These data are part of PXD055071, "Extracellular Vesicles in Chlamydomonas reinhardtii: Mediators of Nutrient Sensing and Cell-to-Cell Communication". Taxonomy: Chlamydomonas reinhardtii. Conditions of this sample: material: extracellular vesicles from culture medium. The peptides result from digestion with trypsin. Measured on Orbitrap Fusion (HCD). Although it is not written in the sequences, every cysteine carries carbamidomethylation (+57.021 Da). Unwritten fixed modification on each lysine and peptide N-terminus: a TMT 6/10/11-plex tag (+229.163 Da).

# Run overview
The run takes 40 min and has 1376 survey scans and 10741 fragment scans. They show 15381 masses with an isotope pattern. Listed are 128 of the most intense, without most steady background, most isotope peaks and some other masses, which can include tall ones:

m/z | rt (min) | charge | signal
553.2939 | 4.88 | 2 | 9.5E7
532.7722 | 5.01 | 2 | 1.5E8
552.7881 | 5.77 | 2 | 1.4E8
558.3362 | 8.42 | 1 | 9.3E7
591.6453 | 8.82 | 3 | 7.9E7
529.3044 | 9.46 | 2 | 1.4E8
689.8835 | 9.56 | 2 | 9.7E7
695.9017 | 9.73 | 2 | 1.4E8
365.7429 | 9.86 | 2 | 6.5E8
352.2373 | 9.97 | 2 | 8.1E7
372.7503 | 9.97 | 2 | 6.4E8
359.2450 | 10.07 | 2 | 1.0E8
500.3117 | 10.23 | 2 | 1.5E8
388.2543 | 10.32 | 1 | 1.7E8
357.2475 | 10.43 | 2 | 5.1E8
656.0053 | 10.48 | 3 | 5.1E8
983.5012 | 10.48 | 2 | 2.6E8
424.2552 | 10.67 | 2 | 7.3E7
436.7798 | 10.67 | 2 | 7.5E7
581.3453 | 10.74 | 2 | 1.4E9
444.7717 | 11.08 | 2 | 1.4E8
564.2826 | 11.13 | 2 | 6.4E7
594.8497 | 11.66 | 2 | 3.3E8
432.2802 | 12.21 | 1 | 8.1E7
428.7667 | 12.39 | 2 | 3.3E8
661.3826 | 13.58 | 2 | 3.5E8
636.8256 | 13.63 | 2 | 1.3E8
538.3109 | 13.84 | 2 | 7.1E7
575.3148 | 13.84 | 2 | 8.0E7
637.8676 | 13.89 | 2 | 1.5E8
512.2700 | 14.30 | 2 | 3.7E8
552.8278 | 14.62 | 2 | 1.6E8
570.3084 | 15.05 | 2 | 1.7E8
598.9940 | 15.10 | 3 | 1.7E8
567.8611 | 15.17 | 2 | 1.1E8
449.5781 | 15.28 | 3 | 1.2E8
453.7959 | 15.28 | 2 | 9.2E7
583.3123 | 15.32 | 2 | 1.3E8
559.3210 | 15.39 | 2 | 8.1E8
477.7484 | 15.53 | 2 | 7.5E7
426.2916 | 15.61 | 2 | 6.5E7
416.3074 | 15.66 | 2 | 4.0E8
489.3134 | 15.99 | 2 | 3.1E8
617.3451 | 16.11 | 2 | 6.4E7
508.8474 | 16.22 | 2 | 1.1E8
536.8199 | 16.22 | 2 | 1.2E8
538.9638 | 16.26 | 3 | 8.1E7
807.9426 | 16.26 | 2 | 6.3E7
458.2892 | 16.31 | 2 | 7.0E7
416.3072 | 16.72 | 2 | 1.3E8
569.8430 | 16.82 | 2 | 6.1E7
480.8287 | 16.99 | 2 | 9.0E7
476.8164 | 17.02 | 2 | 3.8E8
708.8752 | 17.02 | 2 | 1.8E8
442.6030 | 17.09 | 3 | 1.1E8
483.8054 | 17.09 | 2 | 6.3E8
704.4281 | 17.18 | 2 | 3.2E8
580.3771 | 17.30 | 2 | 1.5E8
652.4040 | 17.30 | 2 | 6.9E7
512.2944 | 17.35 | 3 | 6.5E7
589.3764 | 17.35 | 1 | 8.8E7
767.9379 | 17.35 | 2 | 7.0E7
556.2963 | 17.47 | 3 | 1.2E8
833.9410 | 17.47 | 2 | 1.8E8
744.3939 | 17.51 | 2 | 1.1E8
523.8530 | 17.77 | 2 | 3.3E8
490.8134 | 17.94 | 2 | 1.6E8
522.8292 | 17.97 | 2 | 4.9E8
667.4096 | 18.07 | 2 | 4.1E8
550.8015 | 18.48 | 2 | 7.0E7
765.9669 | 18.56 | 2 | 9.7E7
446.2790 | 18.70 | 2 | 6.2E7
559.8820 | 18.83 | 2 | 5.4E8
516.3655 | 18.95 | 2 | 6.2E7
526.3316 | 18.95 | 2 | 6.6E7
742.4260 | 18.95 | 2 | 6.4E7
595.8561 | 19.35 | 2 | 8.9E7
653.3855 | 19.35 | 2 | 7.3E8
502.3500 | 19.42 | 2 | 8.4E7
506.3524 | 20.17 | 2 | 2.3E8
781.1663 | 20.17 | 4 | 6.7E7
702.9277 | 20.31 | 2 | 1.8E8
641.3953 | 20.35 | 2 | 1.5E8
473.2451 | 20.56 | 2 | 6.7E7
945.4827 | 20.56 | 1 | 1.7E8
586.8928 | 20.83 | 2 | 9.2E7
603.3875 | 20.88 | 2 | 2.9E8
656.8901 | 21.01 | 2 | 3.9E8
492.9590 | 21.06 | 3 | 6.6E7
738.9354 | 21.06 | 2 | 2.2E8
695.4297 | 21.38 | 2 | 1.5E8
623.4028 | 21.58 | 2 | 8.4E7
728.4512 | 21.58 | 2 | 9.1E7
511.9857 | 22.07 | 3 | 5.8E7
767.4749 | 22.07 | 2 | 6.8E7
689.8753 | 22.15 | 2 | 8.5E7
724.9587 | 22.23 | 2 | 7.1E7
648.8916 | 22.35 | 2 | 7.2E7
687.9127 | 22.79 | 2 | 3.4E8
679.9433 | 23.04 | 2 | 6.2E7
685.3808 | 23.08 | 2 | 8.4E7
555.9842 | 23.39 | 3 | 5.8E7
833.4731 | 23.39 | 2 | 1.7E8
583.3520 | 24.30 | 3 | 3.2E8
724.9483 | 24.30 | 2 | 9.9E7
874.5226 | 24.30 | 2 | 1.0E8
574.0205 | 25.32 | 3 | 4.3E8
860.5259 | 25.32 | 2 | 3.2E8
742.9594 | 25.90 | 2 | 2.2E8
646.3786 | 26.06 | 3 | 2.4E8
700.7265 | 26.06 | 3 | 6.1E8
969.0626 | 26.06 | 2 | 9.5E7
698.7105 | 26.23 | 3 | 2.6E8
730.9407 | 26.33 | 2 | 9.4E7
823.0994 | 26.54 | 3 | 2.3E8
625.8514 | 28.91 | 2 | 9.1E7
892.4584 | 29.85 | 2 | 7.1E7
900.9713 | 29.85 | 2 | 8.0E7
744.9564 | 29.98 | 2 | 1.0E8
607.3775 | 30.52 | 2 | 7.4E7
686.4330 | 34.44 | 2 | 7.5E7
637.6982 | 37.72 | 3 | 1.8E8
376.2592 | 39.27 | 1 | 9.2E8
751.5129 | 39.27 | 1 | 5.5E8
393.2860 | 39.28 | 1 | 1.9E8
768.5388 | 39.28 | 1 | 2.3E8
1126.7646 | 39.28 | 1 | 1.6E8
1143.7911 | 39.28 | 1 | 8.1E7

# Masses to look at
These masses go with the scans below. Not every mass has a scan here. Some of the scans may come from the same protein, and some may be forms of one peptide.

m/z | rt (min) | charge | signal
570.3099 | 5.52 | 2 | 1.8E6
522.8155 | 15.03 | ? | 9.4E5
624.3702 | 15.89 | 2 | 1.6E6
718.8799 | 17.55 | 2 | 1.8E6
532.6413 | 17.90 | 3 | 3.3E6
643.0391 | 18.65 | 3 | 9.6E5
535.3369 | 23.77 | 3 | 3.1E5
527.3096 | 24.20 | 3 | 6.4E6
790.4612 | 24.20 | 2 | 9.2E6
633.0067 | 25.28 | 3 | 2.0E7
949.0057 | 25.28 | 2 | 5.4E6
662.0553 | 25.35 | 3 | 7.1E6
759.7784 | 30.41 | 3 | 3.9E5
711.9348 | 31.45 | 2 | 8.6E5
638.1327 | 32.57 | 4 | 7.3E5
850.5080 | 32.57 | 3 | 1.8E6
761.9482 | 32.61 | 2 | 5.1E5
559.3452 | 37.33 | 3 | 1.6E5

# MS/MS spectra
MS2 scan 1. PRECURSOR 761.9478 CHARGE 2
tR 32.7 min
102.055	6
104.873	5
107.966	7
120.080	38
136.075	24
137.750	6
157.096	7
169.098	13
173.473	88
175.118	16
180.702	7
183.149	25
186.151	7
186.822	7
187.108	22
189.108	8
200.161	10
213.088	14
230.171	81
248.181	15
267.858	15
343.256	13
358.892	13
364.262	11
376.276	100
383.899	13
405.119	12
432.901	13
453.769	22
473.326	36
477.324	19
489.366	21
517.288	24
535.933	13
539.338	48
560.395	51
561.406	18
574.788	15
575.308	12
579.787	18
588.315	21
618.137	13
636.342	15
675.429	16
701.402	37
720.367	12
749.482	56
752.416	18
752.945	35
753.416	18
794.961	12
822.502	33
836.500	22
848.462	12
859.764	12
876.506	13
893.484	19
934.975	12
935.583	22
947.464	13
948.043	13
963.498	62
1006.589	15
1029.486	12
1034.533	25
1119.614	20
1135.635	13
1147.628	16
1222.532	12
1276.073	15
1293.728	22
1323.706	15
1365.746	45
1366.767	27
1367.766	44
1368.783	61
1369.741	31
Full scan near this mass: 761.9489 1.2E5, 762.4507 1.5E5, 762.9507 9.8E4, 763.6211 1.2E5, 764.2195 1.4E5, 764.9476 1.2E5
Peptide call: SAEAIFDALK - 0.99
Source protein: TOG domain-containing protein (CHLRE_14g633750v5, A0A2K3CZ10)
Marked peaks: 102.06 is imm E, 120.08 is imm F, 230.17 is whole tag, 376.28 is y1, 489.37 is y2, 517.29 is b3, 560.40 is y3, 588.32 is b4, 675.43 is y4, 701.40 is b5, 752.95 is p-H2O²⁺, 822.50 is y5, 848.46 is b6, 935.58 is y6, 963.50 is b7, 1034.53 is b8, 1135.64 is y8, 1147.63 is b9

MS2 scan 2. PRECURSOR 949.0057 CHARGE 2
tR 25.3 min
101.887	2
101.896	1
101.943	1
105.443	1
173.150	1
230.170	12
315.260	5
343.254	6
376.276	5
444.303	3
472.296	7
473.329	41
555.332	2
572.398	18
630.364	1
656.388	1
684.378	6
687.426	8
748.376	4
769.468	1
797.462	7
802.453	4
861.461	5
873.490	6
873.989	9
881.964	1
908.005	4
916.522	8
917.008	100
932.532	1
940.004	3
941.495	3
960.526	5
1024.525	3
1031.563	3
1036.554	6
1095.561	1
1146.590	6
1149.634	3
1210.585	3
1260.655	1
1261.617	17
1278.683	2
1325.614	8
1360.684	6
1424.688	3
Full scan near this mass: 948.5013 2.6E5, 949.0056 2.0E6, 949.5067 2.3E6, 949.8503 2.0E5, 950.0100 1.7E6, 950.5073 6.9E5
Peptide call: IEM[+15.9949]ELYADDVPK - 0.99
Source protein: Peptidyl-prolyl cis-trans isomerase (CHLRE_01g002300v5, A8JD64)
Marked peaks: 230.17 is whole tag, 315.26 is a1, 343.25 is b1, 376.28 is y1, 444.30 is a2, 472.30 is b2, 473.33 is y2, 555.33 is b3-CH4SO, 572.40 is y3, 684.38 is b4-CH4SO, 687.43 is y4, 748.38 is b4, 797.46 is b5-CH4SO, 802.45 is y5, 861.46 is b5, 873.49 is y6, 917.01 is p-CH4SO²⁺, 940.00 is p-H2O²⁺, 960.53 is b6-CH4SO, 1024.53 is b6, 1031.56 is b7-CH4SO, 1036.55 is y7, 1095.56 is b7, 1146.59 is b8-CH4SO, 1149.63 is y8, 1210.59 is b8, 1261.62 is b9-CH4SO, 1278.68 is y9, 1325.61 is b9, 1360.68 is b10-CH4SO, 1424.69 is b10

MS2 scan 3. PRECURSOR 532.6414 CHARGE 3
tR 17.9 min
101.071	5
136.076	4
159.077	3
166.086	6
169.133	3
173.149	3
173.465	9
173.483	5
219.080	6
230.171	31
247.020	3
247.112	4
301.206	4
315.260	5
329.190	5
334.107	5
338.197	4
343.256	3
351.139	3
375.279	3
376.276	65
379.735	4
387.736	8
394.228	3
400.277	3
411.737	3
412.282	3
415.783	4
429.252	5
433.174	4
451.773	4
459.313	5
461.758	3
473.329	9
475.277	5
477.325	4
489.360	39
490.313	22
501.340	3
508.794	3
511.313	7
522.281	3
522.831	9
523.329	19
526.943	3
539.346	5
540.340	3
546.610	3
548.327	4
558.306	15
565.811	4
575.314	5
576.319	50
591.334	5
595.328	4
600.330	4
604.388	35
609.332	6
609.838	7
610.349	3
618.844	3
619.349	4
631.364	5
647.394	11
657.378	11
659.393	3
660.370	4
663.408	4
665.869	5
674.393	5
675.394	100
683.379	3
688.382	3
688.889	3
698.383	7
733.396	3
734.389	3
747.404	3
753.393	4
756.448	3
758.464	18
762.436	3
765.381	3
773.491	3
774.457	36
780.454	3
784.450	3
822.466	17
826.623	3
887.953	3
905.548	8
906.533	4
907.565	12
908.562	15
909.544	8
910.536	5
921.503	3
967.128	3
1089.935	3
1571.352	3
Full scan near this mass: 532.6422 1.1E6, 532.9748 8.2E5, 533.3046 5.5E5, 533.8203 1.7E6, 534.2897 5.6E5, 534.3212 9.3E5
Peptide call: SSATVVM[+15.9949]ADIK - 0.99
Source protein: FAS1 domain-containing protein (CHLRE_12g492600v5, A8JDR9)
Marked peaks: 159.08 is internal SA, 219.08 is internal M[+15.9949]A, 230.17 is whole tag, 247.11 is internal VM[+15.9949], 334.11 is internal M[+15.9949]AD, 376.28 is y1, 379.74 is y5-CH4SO²⁺, 411.74 is y5²⁺, 433.17 is internal VM[+15.9949]AD, 475.28 is b3, 489.36 is y2, 511.31 is p-CH4SO³⁺, 548.33 is a4, 558.31 is b4-H2O, 576.32 is b4, 604.39 is y3, 631.36 is y10-H2O²⁺, 647.39 is a5, 657.38 is b5-H2O, 675.39 is b5, 756.45 is b6-H2O, 758.46 is y5-CH4SO, 774.46 is b6, 822.47 is y5, 921.50 is b7

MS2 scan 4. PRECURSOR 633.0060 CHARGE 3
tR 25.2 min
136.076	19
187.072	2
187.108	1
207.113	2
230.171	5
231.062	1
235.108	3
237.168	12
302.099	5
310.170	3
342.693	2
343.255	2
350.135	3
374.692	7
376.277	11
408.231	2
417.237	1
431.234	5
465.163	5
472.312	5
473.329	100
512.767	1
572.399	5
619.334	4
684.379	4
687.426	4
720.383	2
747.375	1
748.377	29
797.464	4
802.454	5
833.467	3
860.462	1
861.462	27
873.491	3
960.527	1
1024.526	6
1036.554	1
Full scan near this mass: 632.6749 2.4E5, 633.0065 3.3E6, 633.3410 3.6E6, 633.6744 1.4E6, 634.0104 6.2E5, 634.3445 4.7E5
Same neutral mass as scan 2, in a different charge state and at about the same time. The peaks in common include that scan's b6, y1, y2, y3, y4, y5, y6 and y7.
Peptide call: IEM[+15.9949]ELYADDVPK - 0.99
Source protein: Peptidyl-prolyl cis-trans isomerase (CHLRE_01g002300v5, A8JD64)
Marked peaks: 136.08 is imm Y, 187.07 is internal AD, 207.11 is internal YA-CO, 230.17 is whole tag, 231.06 is internal DD, 235.11 is internal YA, 237.17 is y2²⁺, 302.10 is internal ADD, 343.26 is b1, 350.14 is internal YAD, 376.28 is y1, 465.16 is internal YADD, 473.33 is y2, 572.40 is y3, 619.33 is b3, 684.38 is b4-CH4SO, 687.43 is y4, 720.38 is a4, 748.38 is b4, 797.46 is b5-CH4SO, 802.45 is y5, 833.47 is a5, 861.46 is b5, 873.49 is y6, 960.53 is b6-CH4SO, 1024.53 is b6, 1036.55 is y7

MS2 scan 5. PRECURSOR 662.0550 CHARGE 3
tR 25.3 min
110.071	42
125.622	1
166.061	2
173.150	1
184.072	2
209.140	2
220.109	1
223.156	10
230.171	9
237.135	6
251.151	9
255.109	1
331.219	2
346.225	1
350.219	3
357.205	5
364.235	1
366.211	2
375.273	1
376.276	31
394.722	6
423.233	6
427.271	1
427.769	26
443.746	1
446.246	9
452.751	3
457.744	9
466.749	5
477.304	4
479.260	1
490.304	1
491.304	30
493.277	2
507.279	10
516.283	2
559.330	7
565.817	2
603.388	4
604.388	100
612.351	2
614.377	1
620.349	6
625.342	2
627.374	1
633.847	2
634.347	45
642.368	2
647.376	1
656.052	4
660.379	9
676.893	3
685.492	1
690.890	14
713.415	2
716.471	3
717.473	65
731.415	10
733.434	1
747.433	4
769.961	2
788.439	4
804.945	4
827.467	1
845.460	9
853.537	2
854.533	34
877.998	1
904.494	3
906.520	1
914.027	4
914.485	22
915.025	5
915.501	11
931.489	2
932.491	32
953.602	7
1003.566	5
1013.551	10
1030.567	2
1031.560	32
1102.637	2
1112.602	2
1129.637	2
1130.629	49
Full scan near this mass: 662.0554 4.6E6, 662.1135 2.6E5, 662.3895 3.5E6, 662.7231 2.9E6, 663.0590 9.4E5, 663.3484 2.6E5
Peptide call: TDITAGGSVVHIIDK - 0.99
Source protein: FAS1 domain-containing protein (CHLRE_12g492600v5, A8JDR9)
Marked peaks: 110.07 is imm H, 209.14 is internal VH-CO, 223.16 is internal HI-CO, 230.17 is whole tag, 237.14 is internal VH, 251.15 is internal HI, 331.22 is b1, 350.22 is internal VHI, 364.24 is internal HII, 376.28 is y1, 423.23 is internal SVVH, 427.77 is y5²⁺, 446.25 is b2, 477.30 is y6²⁺, 479.26 is internal HIID, 491.30 is y2, 559.33 is b3, 604.39 is y3, 625.34 is b11-H2O²⁺, 627.37 is y10²⁺, 634.35 is b11²⁺, 642.37 is b4-H2O, 656.05 is p-H2O³⁺, 660.38 is b4, 690.89 is b12²⁺, 713.42 is y12²⁺, 717.47 is y4, 731.42 is b5, 747.43 is b13²⁺, 769.96 is y13²⁺, 788.44 is b6, 804.95 is b14²⁺, 827.47 is y14²⁺, 845.46 is b7, 854.53 is y5, 904.49 is a8, 914.49 is b8-H2O, 932.49 is b8, 953.60 is y6, 1003.57 is a9, 1013.55 is b9-H2O, 1031.56 is b9, 1102.64 is a10, 1130.63 is b10

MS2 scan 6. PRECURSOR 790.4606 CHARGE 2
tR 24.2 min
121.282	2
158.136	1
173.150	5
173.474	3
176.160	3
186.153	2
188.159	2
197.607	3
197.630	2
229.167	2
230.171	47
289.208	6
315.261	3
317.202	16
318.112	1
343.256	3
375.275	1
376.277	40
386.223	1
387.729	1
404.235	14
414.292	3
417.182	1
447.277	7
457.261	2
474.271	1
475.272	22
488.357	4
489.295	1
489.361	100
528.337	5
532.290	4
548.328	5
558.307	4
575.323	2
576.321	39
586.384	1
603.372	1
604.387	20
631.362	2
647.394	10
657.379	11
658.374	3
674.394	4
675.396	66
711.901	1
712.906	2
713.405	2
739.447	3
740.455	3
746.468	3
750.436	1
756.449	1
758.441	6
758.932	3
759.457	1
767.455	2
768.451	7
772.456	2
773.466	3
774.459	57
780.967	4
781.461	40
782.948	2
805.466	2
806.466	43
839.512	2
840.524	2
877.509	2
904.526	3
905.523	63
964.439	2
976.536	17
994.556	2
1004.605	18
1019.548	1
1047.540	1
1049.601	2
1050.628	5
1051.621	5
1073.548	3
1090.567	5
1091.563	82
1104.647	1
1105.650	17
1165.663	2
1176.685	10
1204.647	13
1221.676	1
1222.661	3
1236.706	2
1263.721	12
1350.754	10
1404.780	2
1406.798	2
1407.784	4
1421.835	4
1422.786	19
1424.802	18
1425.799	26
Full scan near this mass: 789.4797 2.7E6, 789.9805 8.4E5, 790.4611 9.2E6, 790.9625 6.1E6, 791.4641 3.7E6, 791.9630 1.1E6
Relative to scan 3, the neutral mass is about 16.00 Da lighter. Shared peaks include that scan's b3, b4, b5, b6, y1, y2 and y3. Shifted by that mass: scan 3's y5 to 806.47.
Peptide call: SSATVVMADIK - 0.99
Source protein: FAS1 domain-containing protein (CHLRE_12g492600v5, A8JDR9)
Marked peaks: 230.17 is whole tag, 289.21 is a1, 317.20 is b1, 318.11 is internal MAD, 376.28 is y1, 386.22 is b2-H2O, 404.24 is b2, 417.18 is internal VMAD, 447.28 is a3, 457.26 is b3-H2O, 475.27 is b3, 489.36 is y2, 548.33 is a4, 558.31 is b4-H2O, 576.32 is b4, 586.38 is y3-H2O, 604.39 is y3, 647.39 is a5, 657.38 is b5-H2O, 675.40 is b5, 746.47 is a6, 756.45 is b6-H2O, 774.46 is b6, 781.46 is p-H2O²⁺, 806.47 is y5, 976.54 is b8, 1004.61 is y7, 1073.55 is b9-H2O, 1091.56 is b9, 1105.65 is y8, 1176.69 is y9, 1204.65 is b10, 1263.72 is y10

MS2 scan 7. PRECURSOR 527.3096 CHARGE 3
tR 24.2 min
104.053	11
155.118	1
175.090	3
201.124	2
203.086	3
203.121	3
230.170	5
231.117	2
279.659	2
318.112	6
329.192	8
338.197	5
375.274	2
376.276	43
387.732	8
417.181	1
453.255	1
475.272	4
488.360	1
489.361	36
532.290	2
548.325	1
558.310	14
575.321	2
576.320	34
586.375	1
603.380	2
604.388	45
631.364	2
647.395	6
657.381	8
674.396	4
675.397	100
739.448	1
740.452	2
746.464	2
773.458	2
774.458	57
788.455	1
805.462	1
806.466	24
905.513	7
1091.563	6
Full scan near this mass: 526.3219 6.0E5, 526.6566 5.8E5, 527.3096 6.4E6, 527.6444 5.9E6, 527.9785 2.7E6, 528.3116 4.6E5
The same neutral mass as scan 6, in a different charge state and at about the same time. Recurring here: scan 6's b3, b4, b6, b9, y1, y2, y3 and y5.
Peptide call: SSATVVMADIK - 0.99
Source protein: FAS1 domain-containing protein (CHLRE_12g492600v5, A8JDR9)
Marked peaks: 104.05 is imm M, 175.09 is internal MA-CO, 201.12 is internal TV, 203.09 is internal MA, 203.12 is internal VM-CO, 230.17 is whole tag, 231.12 is internal VM, 318.11 is internal MAD, 376.28 is y1, 417.18 is internal VMAD, 475.27 is b3, 489.36 is y2, 548.33 is a4, 558.31 is b4-H2O, 576.32 is b4, 586.38 is y3-H2O, 604.39 is y3, 657.38 is b5-H2O, 746.46 is a6, 774.46 is b6, 788.46 is y5-H2O, 806.47 is y5, 1091.56 is b9

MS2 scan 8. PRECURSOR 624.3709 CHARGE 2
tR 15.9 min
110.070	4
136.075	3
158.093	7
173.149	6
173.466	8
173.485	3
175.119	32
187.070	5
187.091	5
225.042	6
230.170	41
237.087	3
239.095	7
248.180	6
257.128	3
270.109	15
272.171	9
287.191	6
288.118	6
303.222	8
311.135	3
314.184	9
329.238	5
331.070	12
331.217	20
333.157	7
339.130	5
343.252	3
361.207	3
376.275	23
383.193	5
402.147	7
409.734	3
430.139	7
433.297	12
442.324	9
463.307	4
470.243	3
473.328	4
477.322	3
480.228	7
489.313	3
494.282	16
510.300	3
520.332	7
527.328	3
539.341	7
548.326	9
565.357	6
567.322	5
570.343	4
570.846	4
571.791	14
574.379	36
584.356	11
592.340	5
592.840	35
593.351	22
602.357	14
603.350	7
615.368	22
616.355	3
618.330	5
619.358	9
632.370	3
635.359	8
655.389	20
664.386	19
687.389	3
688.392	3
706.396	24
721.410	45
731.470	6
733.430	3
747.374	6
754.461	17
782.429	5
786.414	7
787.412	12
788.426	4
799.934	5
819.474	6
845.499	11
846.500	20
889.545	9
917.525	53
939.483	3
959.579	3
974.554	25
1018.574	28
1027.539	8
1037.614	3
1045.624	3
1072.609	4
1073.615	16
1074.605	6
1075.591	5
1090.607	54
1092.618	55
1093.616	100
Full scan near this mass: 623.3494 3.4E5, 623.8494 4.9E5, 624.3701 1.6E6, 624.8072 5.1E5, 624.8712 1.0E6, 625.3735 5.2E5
Peptide call: TYVAGPVGVR - 0.99
Source protein: TOG domain-containing protein (CHLRE_14g633750v5, A0A2K3CZ10)
Marked peaks: 136.08 is imm Y, 158.09 is y1-NH3, 175.12 is y1, 230.17 is whole tag, 303.22 is a1, 314.18 is y3-NH3, 331.22 is b1, 494.28 is b2, 510.30 is y5-NH3, 527.33 is y5, 565.36 is a3, 567.32 is y6-NH3, 584.36 is y6, 593.35 is b3, 615.37 is p-H2O²⁺, 655.39 is y7, 664.39 is b4, 721.41 is b5, 754.46 is y8, 917.53 is b7, 974.55 is b8, 1045.62 is a9, 1073.62 is b9

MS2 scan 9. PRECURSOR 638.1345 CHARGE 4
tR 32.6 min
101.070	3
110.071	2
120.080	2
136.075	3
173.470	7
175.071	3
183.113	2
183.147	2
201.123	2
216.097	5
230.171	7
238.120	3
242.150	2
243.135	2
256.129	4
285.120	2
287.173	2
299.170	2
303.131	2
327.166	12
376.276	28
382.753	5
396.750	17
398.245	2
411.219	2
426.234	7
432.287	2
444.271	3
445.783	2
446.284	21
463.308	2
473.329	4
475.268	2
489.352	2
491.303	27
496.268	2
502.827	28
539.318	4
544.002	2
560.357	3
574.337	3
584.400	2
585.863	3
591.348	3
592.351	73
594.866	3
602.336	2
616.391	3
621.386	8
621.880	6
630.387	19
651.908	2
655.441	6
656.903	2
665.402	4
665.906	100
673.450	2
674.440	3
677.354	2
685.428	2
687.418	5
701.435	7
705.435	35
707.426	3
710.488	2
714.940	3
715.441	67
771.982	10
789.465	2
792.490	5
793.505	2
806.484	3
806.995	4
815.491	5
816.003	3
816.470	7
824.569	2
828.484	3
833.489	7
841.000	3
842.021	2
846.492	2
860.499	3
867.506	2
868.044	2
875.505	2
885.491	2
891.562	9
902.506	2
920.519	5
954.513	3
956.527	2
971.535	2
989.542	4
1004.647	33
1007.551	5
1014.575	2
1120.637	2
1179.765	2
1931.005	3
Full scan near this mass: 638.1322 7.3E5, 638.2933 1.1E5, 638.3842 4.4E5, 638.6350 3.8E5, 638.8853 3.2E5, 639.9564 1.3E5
Peptide call: ILQAHVIPSAAVLSSQLTDK - 0.99
Source protein: FAS1 domain-containing protein (CHLRE_12g492600v5, A8JDR9)
Marked peaks: 101.07 is imm Q, 110.07 is imm H, 175.07 is internal SS, 183.11 is internal LS-H2O, 201.12 is internal LS, 216.10 is internal SQ, 230.17 is whole tag, 238.12 is internal PSA-H2O, 242.15 is internal LQ, 256.13 is internal PSA, 285.12 is internal SSQ-H2O, 303.13 is internal SSQ, 327.17 is internal PSAA, 376.28 is y1, 396.75 is b5²⁺, 426.23 is internal PSAAV, 446.28 is b6²⁺, 491.30 is y2, 502.83 is b7²⁺, 539.32 is internal PSAAVL, 574.34 is y3-H2O, 584.40 is b3, 585.86 is b9-H2O²⁺, 592.35 is y3, 594.87 is b9²⁺, 621.39 is b10-H2O²⁺, 621.88 is b10-NH3²⁺, 630.39 is b10²⁺, 656.90 is b11-H2O²⁺, 665.91 is b11²⁺, 687.42 is y4-H2O, 705.44 is y4, 715.44 is b12²⁺, 771.98 is b13²⁺, 792.49 is b5, 815.49 is b14²⁺, 816.47 is y5-NH3, 833.49 is y5, 891.56 is b6, 920.52 is y6, 989.54 is y7-H2O, 1004.65 is b7, 1007.55 is y7, 1120.64 is y8

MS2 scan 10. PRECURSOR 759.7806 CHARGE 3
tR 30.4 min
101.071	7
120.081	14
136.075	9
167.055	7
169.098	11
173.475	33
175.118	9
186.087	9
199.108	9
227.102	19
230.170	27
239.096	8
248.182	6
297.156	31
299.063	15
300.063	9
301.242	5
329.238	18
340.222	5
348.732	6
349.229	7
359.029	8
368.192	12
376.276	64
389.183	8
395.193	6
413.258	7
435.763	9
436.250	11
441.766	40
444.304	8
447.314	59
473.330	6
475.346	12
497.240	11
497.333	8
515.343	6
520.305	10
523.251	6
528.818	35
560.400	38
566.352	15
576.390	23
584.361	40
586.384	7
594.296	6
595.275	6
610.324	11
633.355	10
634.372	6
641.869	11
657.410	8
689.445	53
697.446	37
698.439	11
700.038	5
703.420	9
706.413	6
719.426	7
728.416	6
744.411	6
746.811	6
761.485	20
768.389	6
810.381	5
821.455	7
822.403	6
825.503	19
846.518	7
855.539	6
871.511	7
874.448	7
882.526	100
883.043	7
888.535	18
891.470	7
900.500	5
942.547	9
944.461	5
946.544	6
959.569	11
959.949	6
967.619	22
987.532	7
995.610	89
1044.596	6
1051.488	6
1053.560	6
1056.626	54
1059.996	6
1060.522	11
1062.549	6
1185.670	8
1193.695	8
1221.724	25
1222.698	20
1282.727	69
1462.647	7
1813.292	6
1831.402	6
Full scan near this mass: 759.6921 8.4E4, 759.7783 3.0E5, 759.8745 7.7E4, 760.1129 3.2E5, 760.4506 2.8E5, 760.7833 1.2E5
Peptide call: VPASLQGLPEPAQAELAK - 0.99
Source protein: Uncharacterized protein (CHLRE_09g395769v5, A0A2K3DEL0)
Marked peaks: 101.07 is imm Q, 169.10 is internal PA, 186.09 is internal QG, 199.11 is internal PE-CO, 227.10 is internal PE, 230.17 is whole tag, 297.16 is internal PAQ, 301.24 is a1, 329.24 is b1, 368.19 is internal PAQA, 376.28 is y1, 395.19 is internal PEPA, 435.76 is y6-H2O²⁺, 447.31 is y2, 497.24 is internal PAQAE, 497.33 is b3, 520.31 is y8-NH3²⁺, 523.25 is internal PEPAQ, 528.82 is y8²⁺, 560.40 is y3, 566.35 is b4-H2O, 584.36 is b4, 610.32 is internal PAQAEL, 633.36 is y10-NH3²⁺, 641.87 is y10²⁺, 689.45 is y4, 697.45 is b5, 825.50 is b6, 871.51 is y6-NH3, 882.53 is b7, 888.54 is y6, 942.55 is y7-NH3, 959.57 is y7, 967.62 is a8, 995.61 is b8, 1056.63 is y8, 1185.67 is y9, 1221.72 is b10, 1282.73 is y10

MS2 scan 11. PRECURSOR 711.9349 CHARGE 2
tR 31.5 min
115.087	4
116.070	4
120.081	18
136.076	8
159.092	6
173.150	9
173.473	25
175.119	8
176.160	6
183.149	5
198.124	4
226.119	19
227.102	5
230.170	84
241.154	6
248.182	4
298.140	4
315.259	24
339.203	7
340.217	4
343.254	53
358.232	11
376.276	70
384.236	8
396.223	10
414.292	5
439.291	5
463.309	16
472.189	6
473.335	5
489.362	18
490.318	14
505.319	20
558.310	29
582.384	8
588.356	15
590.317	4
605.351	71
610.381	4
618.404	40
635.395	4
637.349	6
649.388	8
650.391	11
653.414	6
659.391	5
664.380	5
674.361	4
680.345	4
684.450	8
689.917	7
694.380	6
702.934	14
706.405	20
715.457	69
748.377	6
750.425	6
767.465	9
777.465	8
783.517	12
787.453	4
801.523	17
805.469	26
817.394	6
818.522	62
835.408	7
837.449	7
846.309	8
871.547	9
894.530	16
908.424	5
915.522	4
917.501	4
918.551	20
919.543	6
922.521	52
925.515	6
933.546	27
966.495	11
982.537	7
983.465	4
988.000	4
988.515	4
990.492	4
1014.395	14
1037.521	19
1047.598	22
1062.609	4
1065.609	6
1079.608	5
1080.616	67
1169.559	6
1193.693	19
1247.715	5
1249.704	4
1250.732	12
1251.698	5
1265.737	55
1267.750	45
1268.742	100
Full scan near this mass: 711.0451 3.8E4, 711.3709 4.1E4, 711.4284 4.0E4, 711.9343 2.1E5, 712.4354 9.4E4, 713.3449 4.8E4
Peptide call: IFDTVLEK - 0.99
Source protein: TOG domain-containing protein (CHLRE_14g633750v5, A0A2K3CZ10)
Marked peaks: 120.08 is imm F, 230.17 is whole tag, 315.26 is a1, 343.25 is b1, 376.28 is y1, 490.32 is b2, 505.32 is y2, 605.35 is b3, 618.40 is y3, 702.93 is p-H2O²⁺, 706.41 is b4, 787.45 is b5-H2O, 805.47 is b5, 818.52 is y5, 918.55 is b6, 933.55 is y6, 1047.60 is b7, 1062.61 is y7-H2O, 1080.62 is y7

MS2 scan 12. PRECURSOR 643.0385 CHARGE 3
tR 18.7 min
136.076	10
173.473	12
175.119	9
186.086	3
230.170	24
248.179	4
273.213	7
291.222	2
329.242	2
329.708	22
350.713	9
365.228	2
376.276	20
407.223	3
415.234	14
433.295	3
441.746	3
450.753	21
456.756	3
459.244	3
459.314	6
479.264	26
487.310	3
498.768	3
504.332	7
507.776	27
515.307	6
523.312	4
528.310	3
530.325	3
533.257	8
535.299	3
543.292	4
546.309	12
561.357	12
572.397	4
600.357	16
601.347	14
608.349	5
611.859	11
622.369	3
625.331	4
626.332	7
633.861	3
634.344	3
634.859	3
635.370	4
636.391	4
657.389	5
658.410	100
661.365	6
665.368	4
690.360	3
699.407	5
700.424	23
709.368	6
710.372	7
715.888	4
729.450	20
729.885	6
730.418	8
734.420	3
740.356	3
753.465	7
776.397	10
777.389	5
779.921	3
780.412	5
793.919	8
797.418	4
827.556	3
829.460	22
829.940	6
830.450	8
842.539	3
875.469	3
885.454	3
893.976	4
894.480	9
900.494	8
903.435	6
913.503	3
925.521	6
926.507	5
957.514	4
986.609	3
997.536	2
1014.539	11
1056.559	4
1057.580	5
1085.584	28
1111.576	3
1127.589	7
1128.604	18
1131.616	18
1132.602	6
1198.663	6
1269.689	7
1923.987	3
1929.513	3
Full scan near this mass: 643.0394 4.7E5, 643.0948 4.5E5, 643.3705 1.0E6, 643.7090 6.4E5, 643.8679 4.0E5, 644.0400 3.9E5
Peptide call: VSAGGVEAGGALAPGQK - 0.99
Source protein: Uncharacterized protein (CHLRE_09g395769v5, A0A2K3DEL0)
Marked peaks: 186.09 is internal AGG, 230.17 is whole tag, 329.24 is b1, 329.71 is y4²⁺, 365.23 is y5²⁺, 376.28 is y1, 459.31 is a3, 487.31 is b3, 504.33 is y2, 561.36 is y3, 601.35 is b5, 658.41 is y4, 700.42 is b6, 729.45 is y5, 829.46 is b7, 842.54 is y6, 900.49 is b8, 957.51 is b9, 1014.54 is b10, 1057.58 is a11, 1085.58 is b11, 1198.66 is b12, 1269.69 is b13

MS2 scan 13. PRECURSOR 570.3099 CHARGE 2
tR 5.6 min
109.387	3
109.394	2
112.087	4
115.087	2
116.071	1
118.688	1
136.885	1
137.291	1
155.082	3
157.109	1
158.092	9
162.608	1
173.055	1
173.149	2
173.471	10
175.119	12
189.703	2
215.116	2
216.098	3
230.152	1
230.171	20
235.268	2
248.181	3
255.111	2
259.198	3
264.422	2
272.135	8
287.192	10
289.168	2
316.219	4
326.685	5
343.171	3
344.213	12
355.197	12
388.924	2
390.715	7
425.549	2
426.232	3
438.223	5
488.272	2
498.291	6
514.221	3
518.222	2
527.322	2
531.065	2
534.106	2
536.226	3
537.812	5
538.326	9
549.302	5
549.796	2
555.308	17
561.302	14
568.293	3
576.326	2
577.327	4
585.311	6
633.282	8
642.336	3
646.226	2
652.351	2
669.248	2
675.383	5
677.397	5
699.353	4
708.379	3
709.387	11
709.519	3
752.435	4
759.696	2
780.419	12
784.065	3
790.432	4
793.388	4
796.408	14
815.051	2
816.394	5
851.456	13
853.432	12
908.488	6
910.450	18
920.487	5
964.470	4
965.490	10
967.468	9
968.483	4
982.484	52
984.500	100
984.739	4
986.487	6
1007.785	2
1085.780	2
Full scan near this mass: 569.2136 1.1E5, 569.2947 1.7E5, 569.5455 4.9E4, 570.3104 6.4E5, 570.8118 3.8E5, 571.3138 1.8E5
Peptide call: GGPGGPGAAGGR - 0.99
Source protein: Uncharacterized protein (CHLRE_09g395769v5, A0A2K3DEL0)
Marked peaks: 112.09 is imm R-NH3, 157.11 is y1-H2O, 158.09 is y1-NH3, 175.12 is y1, 215.12 is y2-NH3, 230.17 is whole tag, 259.20 is a1, 272.14 is y3-NH3, 287.19 is b1, 316.22 is a2, 343.17 is y4-NH3, 344.21 is b2, 498.29 is b4, 555.31 is b5, 561.30 is p-H2O²⁺, 568.29 is y7-NH3, 585.31 is y7, 642.34 is y8, 699.35 is y9, 709.39 is b7, 780.42 is b8, 796.41 is y10, 851.46 is b9, 853.43 is y11, 908.49 is b10, 965.49 is b11

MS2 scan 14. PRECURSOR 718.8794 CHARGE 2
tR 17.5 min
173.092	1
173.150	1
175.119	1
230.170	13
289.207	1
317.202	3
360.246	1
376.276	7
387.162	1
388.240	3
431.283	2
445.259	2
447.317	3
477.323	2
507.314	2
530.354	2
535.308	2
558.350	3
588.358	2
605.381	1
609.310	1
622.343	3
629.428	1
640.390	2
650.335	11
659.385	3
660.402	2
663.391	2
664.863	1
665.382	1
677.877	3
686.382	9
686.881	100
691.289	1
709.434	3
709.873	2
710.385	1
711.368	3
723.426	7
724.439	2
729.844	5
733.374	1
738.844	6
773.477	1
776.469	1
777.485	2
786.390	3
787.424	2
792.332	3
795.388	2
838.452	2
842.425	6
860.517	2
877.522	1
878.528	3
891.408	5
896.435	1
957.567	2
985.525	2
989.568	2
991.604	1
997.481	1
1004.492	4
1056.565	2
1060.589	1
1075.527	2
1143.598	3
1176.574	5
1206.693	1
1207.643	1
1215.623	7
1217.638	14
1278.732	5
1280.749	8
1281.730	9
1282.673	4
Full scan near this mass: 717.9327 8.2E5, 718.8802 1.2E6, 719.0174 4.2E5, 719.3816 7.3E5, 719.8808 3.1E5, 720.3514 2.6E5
Peptide call: SAFDM[+15.9949]YTK - 0.90
Source protein: Uncharacterized protein (CHLRE_09g395769v5, A0A2K3DEL0)
Marked peaks: 230.17 is whole tag, 289.21 is a1, 317.20 is b1, 360.25 is a2, 376.28 is y1, 388.24 is b2, 477.32 is y2, 507.31 is a3, 535.31 is b3, 622.34 is a4, 640.39 is y3, 650.34 is b4, 686.88 is p-CH4SO²⁺, 709.87 is p-H2O²⁺, 723.43 is y4-CH4SO, 733.37 is b5-CH4SO, 787.42 is y4, 838.45 is y5-CH4SO, 896.44 is b6-CH4SO, 985.53 is y6-CH4SO, 997.48 is b7-CH4SO
Likely also present: GSALTISEAK (2+, m/z 717.93): 445.26 is b3, 447.32 is y2, 663.39 is y4, 776.47 is y5, 877.52 is y6

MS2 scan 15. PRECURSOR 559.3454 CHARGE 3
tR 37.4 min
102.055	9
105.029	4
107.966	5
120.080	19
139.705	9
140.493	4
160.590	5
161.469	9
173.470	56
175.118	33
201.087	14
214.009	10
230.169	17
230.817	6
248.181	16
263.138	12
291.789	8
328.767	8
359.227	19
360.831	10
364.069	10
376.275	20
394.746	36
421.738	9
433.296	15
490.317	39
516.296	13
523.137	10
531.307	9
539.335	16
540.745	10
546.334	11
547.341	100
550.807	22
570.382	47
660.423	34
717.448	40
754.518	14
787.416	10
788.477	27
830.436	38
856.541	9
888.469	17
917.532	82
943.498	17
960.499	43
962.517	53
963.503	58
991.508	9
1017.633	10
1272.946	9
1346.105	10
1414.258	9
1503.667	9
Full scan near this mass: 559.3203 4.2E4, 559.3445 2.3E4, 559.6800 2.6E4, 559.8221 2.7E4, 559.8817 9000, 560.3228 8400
Peptide call: VAAVFAEVLGGGK - 0.99
Source protein: TOG domain-containing protein (CHLRE_14g633750v5, A0A2K3CZ10)
Marked peaks: 102.06 is imm E, 120.08 is imm F, 230.17 is whole tag, 376.28 is y1, 433.30 is y2, 490.32 is y3, 547.34 is y4, 570.38 is b4, 660.42 is y5, 717.45 is b5, 788.48 is b6, 917.53 is b7

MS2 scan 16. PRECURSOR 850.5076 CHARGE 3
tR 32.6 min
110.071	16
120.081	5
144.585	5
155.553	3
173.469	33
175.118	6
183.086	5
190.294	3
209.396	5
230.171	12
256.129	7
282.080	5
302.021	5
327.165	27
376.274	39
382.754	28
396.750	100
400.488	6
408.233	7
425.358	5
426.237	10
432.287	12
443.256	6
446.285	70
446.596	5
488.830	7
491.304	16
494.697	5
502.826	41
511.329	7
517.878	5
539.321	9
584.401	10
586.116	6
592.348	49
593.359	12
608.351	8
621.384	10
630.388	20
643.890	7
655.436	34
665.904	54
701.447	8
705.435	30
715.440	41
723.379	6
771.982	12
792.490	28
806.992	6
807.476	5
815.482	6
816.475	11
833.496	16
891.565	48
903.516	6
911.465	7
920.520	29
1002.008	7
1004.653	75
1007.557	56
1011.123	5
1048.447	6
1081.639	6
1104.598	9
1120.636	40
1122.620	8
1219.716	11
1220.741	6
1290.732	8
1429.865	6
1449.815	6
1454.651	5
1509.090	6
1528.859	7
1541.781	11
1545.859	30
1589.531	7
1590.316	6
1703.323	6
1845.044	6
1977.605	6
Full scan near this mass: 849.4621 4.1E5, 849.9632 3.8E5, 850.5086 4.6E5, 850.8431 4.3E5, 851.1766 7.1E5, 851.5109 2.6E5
Same neutral mass as scan 9, in a different charge state and at about the same time. Recurring here: scan 9's y1, y2, y3, y4, y5, y6, y7 and y8.
Peptide call: ILQAHVIPSAAVLSSQLTDK - 0.99
Source protein: FAS1 domain-containing protein (CHLRE_12g492600v5, A8JDR9)
Marked peaks: 110.07 is imm H, 230.17 is whole tag, 256.13 is internal PSA, 327.17 is internal PSAA, 376.27 is y1, 396.75 is b5²⁺, 426.24 is internal PSAAV, 446.29 is b6²⁺, 491.30 is y2, 502.83 is b7²⁺, 539.32 is internal PSAAVL, 584.40 is b3, 592.35 is y3, 621.38 is b10-H2O²⁺, 630.39 is b10²⁺, 655.44 is b4, 665.90 is b11²⁺, 705.44 is y4, 715.44 is b12²⁺, 771.98 is b13²⁺, 792.49 is b5, 806.99 is b14-NH3²⁺, 815.48 is y5-H2O, 816.48 is y5-NH3, 833.50 is y5, 891.57 is b6, 903.52 is y6-NH3, 920.52 is y6, 1004.65 is b7, 1007.56 is y7, 1120.64 is y8, 1219.72 is y9, 1290.73 is y10, 1429.87 is b12, 1528.86 is y13-NH3, 1545.86 is y13, 1845.04 is b16

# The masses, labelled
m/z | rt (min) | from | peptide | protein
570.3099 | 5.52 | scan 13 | GGPGGPGAAGGR | Uncharacterized protein (A0A2K3DEL0)
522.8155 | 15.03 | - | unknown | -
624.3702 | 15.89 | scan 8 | TYVAGPVGVR | TOG domain-containing protein (A0A2K3CZ10)
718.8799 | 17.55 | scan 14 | SAFDM[+15.9949]YTK | Uncharacterized protein (A0A2K3DEL0)
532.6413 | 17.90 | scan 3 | SSATVVM[+15.9949]ADIK | FAS1 domain-containing protein (A8JDR9)
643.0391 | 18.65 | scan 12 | VSAGGVEAGGALAPGQK | Uncharacterized protein (A0A2K3DEL0)
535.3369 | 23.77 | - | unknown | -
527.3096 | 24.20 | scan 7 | SSATVVMADIK | FAS1 domain-containing protein (A8JDR9)
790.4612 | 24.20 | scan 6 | SSATVVMADIK | FAS1 domain-containing protein (A8JDR9)
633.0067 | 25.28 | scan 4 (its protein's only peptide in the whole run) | IEM[+15.9949]ELYADDVPK | Peptidyl-prolyl cis-trans isomerase (A8JD64) (rests on one peptide)
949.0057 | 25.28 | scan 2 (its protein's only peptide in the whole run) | IEM[+15.9949]ELYADDVPK | Peptidyl-prolyl cis-trans isomerase (A8JD64) (rests on one peptide)
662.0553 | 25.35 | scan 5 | TDITAGGSVVHIIDK | FAS1 domain-containing protein (A8JDR9)
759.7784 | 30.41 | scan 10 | VPASLQGLPEPAQAELAK | Uncharacterized protein (A0A2K3DEL0)
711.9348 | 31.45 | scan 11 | IFDTVLEK | TOG domain-containing protein (A0A2K3CZ10)
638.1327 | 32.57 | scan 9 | ILQAHVIPSAAVLSSQLTDK | FAS1 domain-containing protein (A8JDR9)
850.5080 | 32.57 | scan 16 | ILQAHVIPSAAVLSSQLTDK | FAS1 domain-containing protein (A8JDR9)
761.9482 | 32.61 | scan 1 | SAEAIFDALK | TOG domain-containing protein (A0A2K3CZ10)
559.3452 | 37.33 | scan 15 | VAAVFAEVLGGGK | TOG domain-containing protein (A0A2K3CZ10)

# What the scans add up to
- Scans 1, 8, 11 and 15: 4 peptides of TOG domain-containing protein (CHLRE_14g633750v5, A0A2K3CZ10). These scans cover residues 34-43, 821-828 and 1065-1087 of its 1129 residues.
- Scans 3, 5, 6, 7, 9 and 16: 3 peptides of FAS1 domain-containing protein (CHLRE_12g492600v5, A8JDR9). These scans cover residues 151-165, 392-411 and 438-448 of its 521 residues.
- Scans 10, 12, 13 and 14: 4 peptides of Uncharacterized protein (CHLRE_09g395769v5, A0A2K3DEL0). These scans cover residues 126-133, 1137-1153, 2138-2155 and 3026-3037 of its 3304 residues.